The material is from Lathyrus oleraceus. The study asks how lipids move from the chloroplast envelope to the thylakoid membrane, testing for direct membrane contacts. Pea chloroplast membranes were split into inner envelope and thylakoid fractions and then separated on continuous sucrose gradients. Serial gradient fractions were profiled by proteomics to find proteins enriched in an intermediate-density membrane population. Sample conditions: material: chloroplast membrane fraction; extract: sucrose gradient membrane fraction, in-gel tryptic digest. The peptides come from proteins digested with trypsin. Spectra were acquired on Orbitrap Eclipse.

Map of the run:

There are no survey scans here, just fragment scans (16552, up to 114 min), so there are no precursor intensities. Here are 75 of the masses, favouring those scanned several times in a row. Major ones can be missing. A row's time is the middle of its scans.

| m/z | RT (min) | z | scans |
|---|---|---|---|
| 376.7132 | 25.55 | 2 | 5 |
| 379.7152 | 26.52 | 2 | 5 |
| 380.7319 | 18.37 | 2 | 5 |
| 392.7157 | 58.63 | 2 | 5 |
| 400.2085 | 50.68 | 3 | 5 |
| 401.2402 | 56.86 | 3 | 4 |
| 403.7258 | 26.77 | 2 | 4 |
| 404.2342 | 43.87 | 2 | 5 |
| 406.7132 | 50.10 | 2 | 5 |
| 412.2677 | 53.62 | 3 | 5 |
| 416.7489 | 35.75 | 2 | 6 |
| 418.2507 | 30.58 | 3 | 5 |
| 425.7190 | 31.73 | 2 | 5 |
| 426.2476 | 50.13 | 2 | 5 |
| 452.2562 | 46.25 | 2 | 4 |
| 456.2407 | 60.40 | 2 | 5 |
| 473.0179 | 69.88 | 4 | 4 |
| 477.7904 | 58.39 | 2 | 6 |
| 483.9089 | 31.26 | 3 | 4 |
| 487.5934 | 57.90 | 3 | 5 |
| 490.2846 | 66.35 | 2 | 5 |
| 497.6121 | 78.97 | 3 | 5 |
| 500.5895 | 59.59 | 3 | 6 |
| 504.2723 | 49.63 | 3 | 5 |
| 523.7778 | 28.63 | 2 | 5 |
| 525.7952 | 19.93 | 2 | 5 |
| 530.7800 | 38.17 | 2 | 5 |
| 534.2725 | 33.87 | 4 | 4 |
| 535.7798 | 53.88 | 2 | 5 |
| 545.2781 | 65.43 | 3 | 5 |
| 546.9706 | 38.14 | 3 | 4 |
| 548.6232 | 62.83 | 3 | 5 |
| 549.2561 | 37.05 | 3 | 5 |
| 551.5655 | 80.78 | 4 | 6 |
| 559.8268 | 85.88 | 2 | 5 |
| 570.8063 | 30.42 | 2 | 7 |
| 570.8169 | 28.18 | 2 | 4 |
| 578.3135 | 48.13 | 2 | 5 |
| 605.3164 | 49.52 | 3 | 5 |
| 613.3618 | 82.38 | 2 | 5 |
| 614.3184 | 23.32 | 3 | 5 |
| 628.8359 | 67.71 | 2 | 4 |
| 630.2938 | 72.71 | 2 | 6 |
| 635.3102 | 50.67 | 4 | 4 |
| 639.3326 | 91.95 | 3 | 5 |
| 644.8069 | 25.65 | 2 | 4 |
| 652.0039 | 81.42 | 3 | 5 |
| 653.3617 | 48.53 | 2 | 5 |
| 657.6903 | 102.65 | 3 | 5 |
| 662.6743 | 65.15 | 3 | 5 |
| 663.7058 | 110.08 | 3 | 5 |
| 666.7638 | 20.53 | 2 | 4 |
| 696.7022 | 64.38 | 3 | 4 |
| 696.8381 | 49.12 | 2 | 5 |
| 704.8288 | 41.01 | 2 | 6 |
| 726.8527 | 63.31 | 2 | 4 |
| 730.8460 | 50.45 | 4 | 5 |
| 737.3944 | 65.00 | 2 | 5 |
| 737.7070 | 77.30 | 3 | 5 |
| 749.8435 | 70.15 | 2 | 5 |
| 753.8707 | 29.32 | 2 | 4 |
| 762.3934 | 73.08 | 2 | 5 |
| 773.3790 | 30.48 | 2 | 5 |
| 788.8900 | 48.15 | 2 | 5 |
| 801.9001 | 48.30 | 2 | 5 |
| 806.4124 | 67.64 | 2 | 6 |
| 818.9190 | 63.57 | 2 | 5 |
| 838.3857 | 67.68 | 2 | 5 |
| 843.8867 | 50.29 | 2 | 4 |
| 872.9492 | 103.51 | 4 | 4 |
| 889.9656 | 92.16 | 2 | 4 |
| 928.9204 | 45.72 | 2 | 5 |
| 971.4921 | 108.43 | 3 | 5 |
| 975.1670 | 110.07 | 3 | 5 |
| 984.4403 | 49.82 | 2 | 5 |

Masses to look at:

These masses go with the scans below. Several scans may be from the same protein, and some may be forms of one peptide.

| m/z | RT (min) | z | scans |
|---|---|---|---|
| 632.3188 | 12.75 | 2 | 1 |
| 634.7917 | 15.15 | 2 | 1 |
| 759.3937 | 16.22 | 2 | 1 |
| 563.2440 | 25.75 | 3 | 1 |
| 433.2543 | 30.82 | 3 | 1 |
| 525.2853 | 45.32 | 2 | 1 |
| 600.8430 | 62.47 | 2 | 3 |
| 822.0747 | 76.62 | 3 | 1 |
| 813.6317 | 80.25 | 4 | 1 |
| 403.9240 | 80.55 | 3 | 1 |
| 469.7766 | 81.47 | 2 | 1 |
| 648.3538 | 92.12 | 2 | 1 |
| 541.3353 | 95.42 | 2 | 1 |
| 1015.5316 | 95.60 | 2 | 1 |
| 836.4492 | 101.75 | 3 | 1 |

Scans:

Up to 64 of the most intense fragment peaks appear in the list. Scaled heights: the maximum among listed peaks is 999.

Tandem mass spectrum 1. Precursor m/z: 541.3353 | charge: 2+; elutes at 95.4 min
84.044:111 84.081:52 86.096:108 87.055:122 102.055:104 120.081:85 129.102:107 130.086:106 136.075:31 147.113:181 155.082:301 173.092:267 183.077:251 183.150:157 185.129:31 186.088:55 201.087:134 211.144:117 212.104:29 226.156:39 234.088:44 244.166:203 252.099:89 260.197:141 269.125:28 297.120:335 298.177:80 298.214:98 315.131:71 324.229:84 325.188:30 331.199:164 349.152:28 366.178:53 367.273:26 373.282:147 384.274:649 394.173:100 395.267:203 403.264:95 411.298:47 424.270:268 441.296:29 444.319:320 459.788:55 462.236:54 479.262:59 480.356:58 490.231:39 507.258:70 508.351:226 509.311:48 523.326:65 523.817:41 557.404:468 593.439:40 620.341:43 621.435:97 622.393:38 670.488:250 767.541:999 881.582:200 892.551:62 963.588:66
Candidate peptides:
#1 EANPLLALLK	near certain
From: DNA-binding protein PD2 (O04697)
Peak assignments:
84.04 immonium E-H2O
84.08 immonium K-NH3
86.10 immonium L/I
87.06 immonium N
102.06 a1
129.10 y1-H2O
130.09 y1-NH3
147.11 y1
173.09 a2
183.08 b2-H2O
183.15 PL-CO internal
185.13 LA internal
186.09 AN internal
201.09 b2
211.14 PL internal
212.10 NP internal
260.20 y2
297.12 b3-H2O
298.21 LLA internal
315.13 b3
324.23 PLL internal
325.19 NPL internal
373.28 y3
384.27 y7^2
394.17 b4-H2O
395.27 PLLA internal
411.30 LLAL internal
441.30 y8^2
444.32 y4
507.26 b5-H2O
508.35 PLLAL internal
557.40 y5
620.34 b6-H2O
621.44 PLLALL internal
670.49 y6
767.54 y7
881.58 y8

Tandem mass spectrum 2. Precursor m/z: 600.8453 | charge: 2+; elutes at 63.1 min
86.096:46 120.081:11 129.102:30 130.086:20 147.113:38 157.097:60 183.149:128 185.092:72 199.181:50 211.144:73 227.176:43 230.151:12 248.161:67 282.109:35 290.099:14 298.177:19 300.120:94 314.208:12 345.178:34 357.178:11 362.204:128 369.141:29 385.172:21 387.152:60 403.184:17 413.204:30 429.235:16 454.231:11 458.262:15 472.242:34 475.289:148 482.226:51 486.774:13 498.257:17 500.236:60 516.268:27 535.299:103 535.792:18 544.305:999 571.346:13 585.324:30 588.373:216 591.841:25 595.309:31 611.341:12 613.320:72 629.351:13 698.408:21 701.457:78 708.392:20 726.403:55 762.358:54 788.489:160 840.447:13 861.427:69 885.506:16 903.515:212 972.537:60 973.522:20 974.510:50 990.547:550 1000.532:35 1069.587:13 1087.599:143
Candidate peptides:
#1 LPSDSILLNTK	near certain
From: Amine oxidase domain-containing protein (KIW84_015059, A0A9D5BPR0)
Peak assignments:
86.10 immonium L/I
129.10 y1-H2O
130.09 y1-NH3
147.11 y1
157.10 PS-CO internal
183.15 a2
185.09 PS internal
199.18 IL-CO internal
211.14 b2
227.18 IL internal
230.15 y2-H2O
248.16 y2
282.11 PSD-H2O internal
290.10 SDS internal
298.18 b3
300.12 PSD internal
314.21 SIL internal
345.18 y3-NH3
362.20 y3
387.15 PSDS internal
403.18 SDSI internal
413.20 b4
429.24 DSIL internal
458.26 y4-NH3
472.24 a5
475.29 y4
482.23 b5-H2O
486.77 y9-H2O^2
500.24 b5
535.30 y10-H2O^2
535.79 y10-NH3^2
544.31 y10^2
571.35 y5-NH3
585.32 a6
588.37 y5
591.84 precursor-H2O^2
595.31 b6-H2O
613.32 b6
698.41 a7
701.46 y6
708.39 b7-H2O
726.40 b7
788.49 y7
885.51 y8-H2O
903.52 y8
972.54 y9-H2O
973.52 y9-NH3
990.55 y9
1069.59 y10-H2O
1087.60 y10

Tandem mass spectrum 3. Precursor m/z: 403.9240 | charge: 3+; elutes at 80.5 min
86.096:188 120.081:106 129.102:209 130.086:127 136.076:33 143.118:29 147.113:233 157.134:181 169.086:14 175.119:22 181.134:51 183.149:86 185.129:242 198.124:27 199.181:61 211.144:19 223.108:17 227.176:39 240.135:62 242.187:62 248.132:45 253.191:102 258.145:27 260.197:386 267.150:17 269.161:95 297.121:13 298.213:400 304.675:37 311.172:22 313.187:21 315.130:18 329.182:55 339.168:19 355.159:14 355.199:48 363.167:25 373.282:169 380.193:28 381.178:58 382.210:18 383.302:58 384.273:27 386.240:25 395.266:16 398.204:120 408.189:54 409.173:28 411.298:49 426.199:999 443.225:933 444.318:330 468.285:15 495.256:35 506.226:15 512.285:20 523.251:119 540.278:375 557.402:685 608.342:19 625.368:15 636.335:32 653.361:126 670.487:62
Against scan 1, the neutral mass is about 128.09 Da heavier. Recurring here: that scan's y1, y2, y3, y4, y5, y6 and y7^2. Moved by the same mass: scan 1's b2 to 329.18 (b3 here), b3 to 443.23 (b4 here).
Candidate peptides:
#1 KEANPLLALLK	near certain
From: DNA-binding protein PD2 (O04697)
Peak assignments:
86.10 immonium L/I
129.10 y1-H2O
130.09 y1-NH3
147.11 y1
157.13 LA-CO internal
183.15 PL-CO internal
185.13 LA internal
199.18 LL-CO internal
211.14 PL internal
227.18 LL internal
240.14 b2-H2O
242.19 y2-H2O
258.15 b2
260.20 y2
297.12 EAN-H2O internal
298.21 LLA internal
311.17 b3-H2O
315.13 EAN internal
329.18 b3
373.28 y3
384.27 y7^2
395.27 PLLA internal
411.30 LLAL internal
426.20 b4-NH3
443.23 b4
444.32 y4
512.29 a5
523.25 b5-NH3
540.28 b5
557.40 y5
625.37 a6
636.34 b6-NH3
653.36 b6
670.49 y6

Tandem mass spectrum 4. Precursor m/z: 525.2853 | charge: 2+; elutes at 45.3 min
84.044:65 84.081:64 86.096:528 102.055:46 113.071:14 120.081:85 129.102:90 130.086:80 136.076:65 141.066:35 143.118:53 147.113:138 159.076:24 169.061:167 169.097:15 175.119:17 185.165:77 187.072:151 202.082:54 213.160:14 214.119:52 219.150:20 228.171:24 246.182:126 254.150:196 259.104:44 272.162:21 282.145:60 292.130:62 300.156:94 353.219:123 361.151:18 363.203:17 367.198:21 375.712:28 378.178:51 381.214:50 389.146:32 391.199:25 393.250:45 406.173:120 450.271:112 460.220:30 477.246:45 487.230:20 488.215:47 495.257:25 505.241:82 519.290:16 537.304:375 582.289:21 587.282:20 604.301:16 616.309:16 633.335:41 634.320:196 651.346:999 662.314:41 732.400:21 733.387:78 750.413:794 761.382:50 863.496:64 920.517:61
Candidate peptides:
#1 EGIVNSGFVK	near certain
From: 1-acyl-sn-glycerol-3-phosphate acyltransferase (KIW84_010589, A0A9D5BDU8)
Peak assignments:
84.04 immonium E-H2O
84.08 immonium K-NH3
86.10 immonium L/I
102.06 a1
120.08 immonium F
129.10 y1-H2O
130.09 y1-NH3
147.11 y1
159.08 a2
169.06 b2-H2O
185.17 IV-CO internal
187.07 b2
202.08 NS internal
213.16 IV internal
214.12 VN internal
228.17 y2-H2O
246.18 y2
259.10 NSG internal
272.16 a3
282.15 b3-H2O
292.13 SGF internal
300.16 b3
367.20 y7-NH3^2
375.71 y7^2
381.21 b4-H2O
391.20 SGFV internal
393.25 y3
406.17 NSGF internal
450.27 y4
495.26 b5-H2O
519.29 y5-H2O
537.30 y5
582.29 b6-H2O
633.34 y6-H2O
634.32 y6-NH3
651.35 y6
732.40 y7-H2O
733.39 y7-NH3
750.41 y7
863.50 y8
920.52 y9

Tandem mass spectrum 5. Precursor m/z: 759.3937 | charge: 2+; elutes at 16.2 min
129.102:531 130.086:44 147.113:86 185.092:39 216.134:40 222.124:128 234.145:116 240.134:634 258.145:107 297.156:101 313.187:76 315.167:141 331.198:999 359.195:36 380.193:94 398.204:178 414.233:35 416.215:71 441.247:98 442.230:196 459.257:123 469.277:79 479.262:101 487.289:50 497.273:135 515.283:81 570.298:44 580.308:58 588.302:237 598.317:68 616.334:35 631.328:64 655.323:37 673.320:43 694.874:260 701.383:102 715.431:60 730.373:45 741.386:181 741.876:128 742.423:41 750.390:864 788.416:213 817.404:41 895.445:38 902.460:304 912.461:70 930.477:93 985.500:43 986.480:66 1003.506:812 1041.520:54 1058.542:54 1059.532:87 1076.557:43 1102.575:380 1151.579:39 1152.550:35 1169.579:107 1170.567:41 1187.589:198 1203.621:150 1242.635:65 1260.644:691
Candidate peptides:
#1 EKGTVTNSIEQPSK	near certain
From: Transmembrane protein (KIW84_042992, A0A9D4XG29)
Peak assignments:
129.10 y1-H2O
130.09 y1-NH3
147.11 y1
185.09 PS internal
216.13 y2-H2O
234.15 y2
240.13 b2-H2O
258.15 b2
297.16 b3-H2O
313.19 y3-H2O
315.17 b3
331.20 y3
359.20 GTVT internal
398.20 b4-H2O
416.22 b4
441.25 y4-H2O
442.23 y4-NH3
459.26 y4
487.29 a5
497.27 b5-H2O
515.28 b5
588.30 y5
598.32 b6-H2O
616.33 b6
694.87 y13^2
701.38 y6
730.37 b7
750.39 precursor-H2O^2
788.42 y7
817.40 b8
902.46 y8
985.50 y9-H2O
986.48 y9-NH3
1003.51 y9
1041.52 b10-H2O
1059.53 b10
1102.58 y10
1169.58 b11-H2O
1170.57 b11-NH3
1187.59 b11
1203.62 y11
1242.64 y12-H2O
1260.64 y12

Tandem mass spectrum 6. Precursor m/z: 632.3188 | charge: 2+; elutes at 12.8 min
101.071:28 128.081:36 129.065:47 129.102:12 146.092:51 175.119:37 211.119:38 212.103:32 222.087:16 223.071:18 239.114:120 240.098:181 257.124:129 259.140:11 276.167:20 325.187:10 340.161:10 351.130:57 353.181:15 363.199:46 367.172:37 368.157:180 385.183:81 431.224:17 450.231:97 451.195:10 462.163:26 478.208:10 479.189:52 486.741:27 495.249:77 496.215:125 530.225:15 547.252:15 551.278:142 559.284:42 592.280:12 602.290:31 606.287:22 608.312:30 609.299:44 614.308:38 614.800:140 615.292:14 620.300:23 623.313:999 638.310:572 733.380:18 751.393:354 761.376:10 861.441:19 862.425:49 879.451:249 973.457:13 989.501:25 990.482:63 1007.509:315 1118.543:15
Candidate peptides:
#1 QQQQLSTSSTR	near certain
From: Sec-independent protein translocase protein TATC, chloroplastic (TATC, Q94G17)
Peak assignments:
101.07 a1
175.12 y1
239.11 b2-H2O
240.10 b2-NH3
257.12 b2
259.14 y2-NH3
276.17 y2
363.20 y3
367.17 b3-H2O
368.16 b3-NH3
385.18 b3
431.22 y8-H2O^2
450.23 y4
495.25 y9-H2O^2
496.22 b4-NH3
551.28 y5
559.28 y10-H2O^2
608.31 b5-H2O
609.30 b5-NH3
620.30 y6-H2O
623.31 precursor-H2O^2
638.31 y6
733.38 y7-H2O
751.39 y7
861.44 y8-H2O
862.43 y8-NH3
879.45 y8
989.50 y9-H2O
990.48 y9-NH3
1007.51 y9
1118.54 y10-NH3

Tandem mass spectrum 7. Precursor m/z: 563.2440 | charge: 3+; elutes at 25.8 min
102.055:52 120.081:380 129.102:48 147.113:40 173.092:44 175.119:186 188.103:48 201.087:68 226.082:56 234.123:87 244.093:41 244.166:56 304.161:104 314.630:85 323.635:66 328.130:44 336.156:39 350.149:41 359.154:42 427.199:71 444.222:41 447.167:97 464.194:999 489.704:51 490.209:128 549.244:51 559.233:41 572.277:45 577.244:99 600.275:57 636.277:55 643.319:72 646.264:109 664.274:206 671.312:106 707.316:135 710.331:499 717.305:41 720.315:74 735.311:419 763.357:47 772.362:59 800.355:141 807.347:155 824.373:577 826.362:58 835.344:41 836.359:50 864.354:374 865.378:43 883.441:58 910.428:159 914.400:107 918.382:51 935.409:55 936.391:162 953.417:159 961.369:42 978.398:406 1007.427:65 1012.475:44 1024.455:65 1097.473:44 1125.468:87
Candidate peptides: no peptide assigned

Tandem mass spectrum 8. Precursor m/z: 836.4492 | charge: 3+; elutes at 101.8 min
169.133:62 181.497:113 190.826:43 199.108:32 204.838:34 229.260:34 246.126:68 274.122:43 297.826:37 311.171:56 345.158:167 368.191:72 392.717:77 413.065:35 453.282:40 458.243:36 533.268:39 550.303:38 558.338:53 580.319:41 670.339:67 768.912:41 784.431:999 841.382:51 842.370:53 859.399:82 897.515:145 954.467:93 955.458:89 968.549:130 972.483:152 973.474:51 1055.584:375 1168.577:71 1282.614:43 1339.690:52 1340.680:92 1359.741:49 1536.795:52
Candidate peptides:
#1 C[Carbamidomethyl]LALGENTLPVNGISAIPEQLAAR	very likely
From: Amine oxidase domain-containing protein (KIW84_015059, A0A9D5BPR0)
Peak assignments:
246.13 a2
274.12 b2
311.17 PVN internal
345.16 b3
368.19 PVNG internal
392.72 y7^2
458.24 b4
558.34 y5
784.43 y7
841.38 b8-H2O
842.37 b8-NH3
859.40 b8
897.52 y8
954.47 b9-H2O
955.46 b9-NH3
968.55 y9
972.48 b9
1055.58 y10

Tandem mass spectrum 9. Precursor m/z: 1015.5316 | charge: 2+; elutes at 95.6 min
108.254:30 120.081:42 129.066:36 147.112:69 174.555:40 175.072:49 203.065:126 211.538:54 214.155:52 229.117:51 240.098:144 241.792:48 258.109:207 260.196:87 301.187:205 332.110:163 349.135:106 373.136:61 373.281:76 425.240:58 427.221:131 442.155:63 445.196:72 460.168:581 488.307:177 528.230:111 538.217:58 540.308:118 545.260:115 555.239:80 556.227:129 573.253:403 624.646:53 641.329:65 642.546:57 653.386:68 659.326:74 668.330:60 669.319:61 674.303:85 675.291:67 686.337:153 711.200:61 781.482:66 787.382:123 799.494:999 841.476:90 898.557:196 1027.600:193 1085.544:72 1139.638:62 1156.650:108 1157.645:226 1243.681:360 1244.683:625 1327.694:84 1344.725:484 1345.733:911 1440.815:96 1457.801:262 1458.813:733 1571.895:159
Candidate peptides:
#1 SDEQILTSEEVPTIDLLK	near certain
From: Amine oxidase domain-containing protein (KIW84_015059, A0A9D5BPR0)
Peak assignments:
147.11 y1
175.07 a2
203.07 b2
229.12 EV internal
240.10 EQ-H2O internal
258.11 EQ internal
260.20 y2
332.11 b3
373.14 DEQ internal
373.28 y3
427.22 EVPT internal
442.16 b4-H2O
460.17 b4
488.31 y4
545.26 a5
555.24 b5-H2O
556.23 b5-NH3
573.25 b5
653.39 PTIDLL internal
668.33 b6-H2O
669.32 b6-NH3
686.34 b6
781.48 y7-H2O
787.38 b7
799.49 y7
841.48 y15-NH3^2
898.56 y8
1027.60 y9
1139.64 y10-NH3
1156.65 y10
1243.68 y11
1327.69 y12-NH3
1344.73 y12
1457.80 y13

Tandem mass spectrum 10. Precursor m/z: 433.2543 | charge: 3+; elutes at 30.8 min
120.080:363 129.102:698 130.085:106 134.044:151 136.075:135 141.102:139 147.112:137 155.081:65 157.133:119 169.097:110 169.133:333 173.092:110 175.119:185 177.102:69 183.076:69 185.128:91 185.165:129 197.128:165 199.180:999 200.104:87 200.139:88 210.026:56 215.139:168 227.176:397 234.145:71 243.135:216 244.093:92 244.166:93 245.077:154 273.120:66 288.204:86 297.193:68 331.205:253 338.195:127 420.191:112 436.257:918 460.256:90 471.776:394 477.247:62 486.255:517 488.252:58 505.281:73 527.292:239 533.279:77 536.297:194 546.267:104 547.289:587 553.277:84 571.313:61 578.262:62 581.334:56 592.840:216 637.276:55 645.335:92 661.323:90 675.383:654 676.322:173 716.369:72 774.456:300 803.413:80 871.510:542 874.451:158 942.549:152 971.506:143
Candidate peptides:
#1 ILEAPVKSEGVR	near certain
From: Sec-independent protein translocase protein TATC, chloroplastic (TATC, Q94G17)
Peak assignments:
141.10 AP-CO internal
169.10 AP internal
169.13 PV-CO internal
175.12 y1
197.13 PV internal
199.18 a2
215.14 LE-CO internal
227.18 b2
243.14 LE internal
338.20 y6^2
436.26 y8^2
460.26 y4
471.78 y9^2
527.29 y10-H2O^2
536.30 y10^2
547.29 y5
592.84 y11^2
675.38 y6
774.46 y7
871.51 y8
942.55 y9

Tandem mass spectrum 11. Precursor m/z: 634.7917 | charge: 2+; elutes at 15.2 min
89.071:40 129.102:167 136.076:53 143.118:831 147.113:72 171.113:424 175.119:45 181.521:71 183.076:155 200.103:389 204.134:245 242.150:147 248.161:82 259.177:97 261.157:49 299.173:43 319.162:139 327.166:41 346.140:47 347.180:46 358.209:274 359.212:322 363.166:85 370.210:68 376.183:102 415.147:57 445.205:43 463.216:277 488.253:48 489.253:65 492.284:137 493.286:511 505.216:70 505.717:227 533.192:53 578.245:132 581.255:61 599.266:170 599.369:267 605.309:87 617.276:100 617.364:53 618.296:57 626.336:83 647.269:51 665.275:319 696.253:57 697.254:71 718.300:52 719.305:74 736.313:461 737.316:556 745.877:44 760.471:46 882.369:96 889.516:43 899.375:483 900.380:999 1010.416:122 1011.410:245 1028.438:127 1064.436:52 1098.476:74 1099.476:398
Candidate peptides:
#1 AVAQYASDSGN[Deamidated]GK	near certain
From: DUF7880 domain-containing protein (KIW84_051205, A0A9D4WKL1)
Peak assignments:
129.10 y1-H2O
136.08 immonium Y
143.12 a2
147.11 y1
171.11 b2
204.13 y2
242.15 b3
299.17 VAQ internal
319.16 y3
363.17 AQY internal
370.21 b4
376.18 y4
445.21 y5-H2O
463.22 y5
505.22 y10-H2O^2
578.25 y6
647.27 y7-H2O
665.28 y7
718.30 y8-H2O
736.31 y8
899.38 y9
1010.42 y10-NH3
1098.48 y11

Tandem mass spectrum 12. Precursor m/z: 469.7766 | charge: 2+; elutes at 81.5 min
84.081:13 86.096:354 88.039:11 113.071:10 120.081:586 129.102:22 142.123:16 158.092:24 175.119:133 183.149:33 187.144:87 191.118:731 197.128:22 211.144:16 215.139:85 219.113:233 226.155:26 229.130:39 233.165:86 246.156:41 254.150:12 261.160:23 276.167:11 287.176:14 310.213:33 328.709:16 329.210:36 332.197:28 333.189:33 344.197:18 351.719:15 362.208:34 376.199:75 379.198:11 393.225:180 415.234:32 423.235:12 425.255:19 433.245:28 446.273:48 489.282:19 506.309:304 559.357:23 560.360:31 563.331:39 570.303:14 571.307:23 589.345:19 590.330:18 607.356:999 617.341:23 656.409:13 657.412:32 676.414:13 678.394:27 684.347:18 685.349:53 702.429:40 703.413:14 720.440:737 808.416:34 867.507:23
Candidate peptides:
#1 AFITLFAR	near certain
From: Beta-carotene isomerase D27-like C-terminal domain-containing protein (KIW84_053164, A0A9D4WPP9)
Peak assignments:
86.10 immonium L/I
120.08 immonium F
158.09 y1-NH3
175.12 y1
187.14 IT-CO internal
191.12 a2
197.13 IT-H2O internal
215.14 IT internal
219.11 b2
229.13 y2-NH3
233.17 FI-CO internal
246.16 y2
261.16 FI internal
332.20 b3
344.20 FIT-H2O internal
351.72 y6-H2O^2
362.21 FIT internal
376.20 y3-NH3
393.23 y3
415.23 b4-H2O
425.26 y7-H2O^2
433.25 b4
489.28 y4-NH3
506.31 y4
589.35 y5-H2O
590.33 y5-NH3
607.36 y5
702.43 y6-H2O
703.41 y6-NH3
720.44 y6
867.51 y7

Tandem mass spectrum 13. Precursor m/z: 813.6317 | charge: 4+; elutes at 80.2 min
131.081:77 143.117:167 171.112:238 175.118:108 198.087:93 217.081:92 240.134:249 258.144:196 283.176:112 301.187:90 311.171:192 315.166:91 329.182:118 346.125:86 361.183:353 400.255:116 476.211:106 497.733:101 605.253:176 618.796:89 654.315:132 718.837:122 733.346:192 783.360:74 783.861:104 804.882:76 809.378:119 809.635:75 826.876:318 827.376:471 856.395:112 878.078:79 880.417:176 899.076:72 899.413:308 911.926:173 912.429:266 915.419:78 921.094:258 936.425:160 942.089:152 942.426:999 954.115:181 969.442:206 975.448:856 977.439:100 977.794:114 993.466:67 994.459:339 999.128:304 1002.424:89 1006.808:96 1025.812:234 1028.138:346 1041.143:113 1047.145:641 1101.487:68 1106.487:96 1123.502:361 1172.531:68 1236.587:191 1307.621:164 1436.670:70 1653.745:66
Candidate peptides:
#1 LGSAVEERPDM[Oxidation]IDGISEEALENFKEDGER	near certain
From: a variant or close relative of Sec-independent protein translocase protein TATC, chloroplastic (TATC, Q94G17)
Peak assignments:
143.12 a2
171.11 b2
175.12 y1
217.08 SE internal
240.13 b3-H2O
258.14 b3
301.19 a4
311.17 b4-H2O
315.17 GSAV internal
329.18 b4
346.13 SEE internal
361.18 y3
476.21 y4
497.73 y8^2
605.25 y5
618.80 y10^2
654.32 y11^2
718.84 y12^2
733.35 y6
783.36 y13^2
783.86 y13^2+i
809.38 precursor-NH3^4
809.64 precursor-NH3^4+i
826.88 y14^2
827.38 y14^2+i
880.42 y7
899.08 y23^3
899.41 b17-H2O^2
911.93 y16^2
912.43 y16^2+i
942.09 y24^3
969.44 y17^2
977.44 y8-NH3
994.46 y8
1123.50 y9
1236.59 y10
1307.62 y11
1436.67 y12

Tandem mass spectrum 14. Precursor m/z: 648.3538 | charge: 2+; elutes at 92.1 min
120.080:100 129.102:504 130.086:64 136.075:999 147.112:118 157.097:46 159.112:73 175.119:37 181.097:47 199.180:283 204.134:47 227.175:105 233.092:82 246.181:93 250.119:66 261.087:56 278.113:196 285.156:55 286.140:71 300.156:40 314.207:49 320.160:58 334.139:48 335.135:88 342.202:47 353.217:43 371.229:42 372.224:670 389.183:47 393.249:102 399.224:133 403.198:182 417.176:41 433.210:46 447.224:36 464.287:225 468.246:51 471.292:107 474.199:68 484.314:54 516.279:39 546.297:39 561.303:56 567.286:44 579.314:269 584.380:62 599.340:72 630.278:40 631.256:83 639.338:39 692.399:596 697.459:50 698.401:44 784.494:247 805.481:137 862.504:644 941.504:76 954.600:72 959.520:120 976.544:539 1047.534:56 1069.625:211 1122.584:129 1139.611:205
Candidate peptides:
#1 GVYNGLLDAFVK	near certain
From: Adenine nucleotide transporter bt1 (KIW84_051024, A0A9D4WKY1)
Peak assignments:
120.08 immonium F
129.10 a2
130.09 y1-NH3
136.08 immonium Y
147.11 y1
157.10 b2
199.18 LL-CO internal
227.18 LL internal
246.18 y2
250.12 YN-CO internal
278.11 YN internal
285.16 NGL internal
300.16 LDA internal
320.16 b3
334.14 DAF internal
335.14 YNG internal
342.20 LLD internal
393.25 y3
399.22 GLLD internal
417.18 b4-NH3
433.21 DAFV internal
447.22 LDAF internal
464.29 y4
474.20 b5-NH3
561.30 y5-H2O
579.31 y5
692.40 y6
805.48 y7
862.50 y8
959.52 y9-NH3
976.54 y9
1122.58 y10-NH3
1139.61 y10

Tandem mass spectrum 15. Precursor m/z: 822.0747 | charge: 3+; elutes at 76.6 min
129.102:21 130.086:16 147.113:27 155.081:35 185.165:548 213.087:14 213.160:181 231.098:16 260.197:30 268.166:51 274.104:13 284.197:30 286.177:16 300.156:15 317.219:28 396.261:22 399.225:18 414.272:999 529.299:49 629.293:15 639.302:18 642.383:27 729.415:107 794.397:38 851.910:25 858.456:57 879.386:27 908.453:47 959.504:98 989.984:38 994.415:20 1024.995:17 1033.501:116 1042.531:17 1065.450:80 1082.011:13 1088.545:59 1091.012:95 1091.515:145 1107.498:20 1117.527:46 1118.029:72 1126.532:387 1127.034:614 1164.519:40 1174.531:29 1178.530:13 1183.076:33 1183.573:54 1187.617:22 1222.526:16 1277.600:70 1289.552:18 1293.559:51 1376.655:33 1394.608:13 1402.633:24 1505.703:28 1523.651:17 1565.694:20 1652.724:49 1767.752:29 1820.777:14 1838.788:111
Candidate peptides:
#1 VIADSYLDREDVETESLDPGLK	near certain
From: DUF7880 domain-containing protein (KIW84_051205, A0A9D4WKL1)
Peak assignments:
129.10 y1-H2O
130.09 y1-NH3
147.11 y1
155.08 PG internal
185.17 a2
213.09 DP internal
213.16 b2
231.10 ET internal
260.20 y2
268.17 PGL internal
274.10 ADS internal
284.20 b3
300.16 IAD internal
317.22 y3
396.26 y4-H2O
399.23 b4
414.27 y4
529.30 y5
639.30 b11^2
642.38 y6
729.42 y7
794.40 y14^2
851.91 y15^2
858.46 y8
908.45 y16^2
959.50 y9
989.98 y17^2
1025.00 y18-NH3^2
1033.50 y18^2
1082.01 y19-H2O^2
1088.55 y10
1091.01 y19^2
1091.52 y19^2+i
1117.53 y20-H2O^2
1118.03 y20-NH3^2
1126.53 y20^2
1127.03 y20^2+i
1183.08 y21^2
1183.57 y21^2+i
1187.62 y11
1277.60 b11
1505.70 b13

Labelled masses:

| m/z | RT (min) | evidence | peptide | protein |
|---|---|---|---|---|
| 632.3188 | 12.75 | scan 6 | QQQQLSTSSTR | TATC |
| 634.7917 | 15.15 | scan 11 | AVAQYASDSGN[Deamidated]GK | DUF7880 domain-containing protein (A0A9D4WKL1) |
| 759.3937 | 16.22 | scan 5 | EKGTVTNSIEQPSK | Transmembrane protein (A0A9D4XG29) |
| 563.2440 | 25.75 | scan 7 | not assigned | - |
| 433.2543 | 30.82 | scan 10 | ILEAPVKSEGVR | TATC |
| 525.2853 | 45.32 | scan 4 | EGIVNSGFVK | 1-acyl-sn-glycerol-3-phosphate acyltransferase (A0A9D5BDU8) |
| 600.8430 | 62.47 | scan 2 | LPSDSILLNTK | Amine oxidase domain-containing protein (A0A9D5BPR0) |
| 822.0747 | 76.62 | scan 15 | VIADSYLDREDVETESLDPGLK | DUF7880 domain-containing protein (A0A9D4WKL1) |
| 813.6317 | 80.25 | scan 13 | LGSAVEERPDM[Oxidation]IDGISEEALENFKEDGER | a variant or close relative of TATC |
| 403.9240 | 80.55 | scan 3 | KEANPLLALLK | DNA-binding protein PD2 (O04697) |
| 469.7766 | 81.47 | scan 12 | AFITLFAR | Beta-carotene isomerase D27-like C-terminal domain-containing protein (A0A9D4WPP9) |
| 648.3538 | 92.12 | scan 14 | GVYNGLLDAFVK | Adenine nucleotide transporter bt1 (A0A9D4WKY1) |
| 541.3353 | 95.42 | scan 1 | EANPLLALLK | DNA-binding protein PD2 (O04697) |
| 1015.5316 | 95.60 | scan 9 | SDEQILTSEEVPTIDLLK | Amine oxidase domain-containing protein (A0A9D5BPR0) |
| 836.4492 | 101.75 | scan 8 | C[Carbamidomethyl]LALGENTLPVNGISAIPEQLAAR | Amine oxidase domain-containing protein (A0A9D5BPR0) |

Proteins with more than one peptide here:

- Scans 1 and 3: 2 peptides of DNA-binding protein PD2 (O04697). These scans cover residues 591-601 of its 632 residues.
- Scans 2, 8 and 9: 3 peptides of Amine oxidase domain-containing protein (KIW84_015059, A0A9D5BPR0). These scans cover residues 173-190 and 229-263 of its 330 residues.
- Scans 6, 10 and 13: 3 peptides of Sec-independent protein translocase protein TATC, chloroplastic (TATC, Q94G17) or of its close relatives.
- Scans 11 and 15: 2 peptides of DUF7880 domain-containing protein (KIW84_051205, A0A9D4WKL1). These scans cover residues 126-138 and 201-222 of its 228 residues.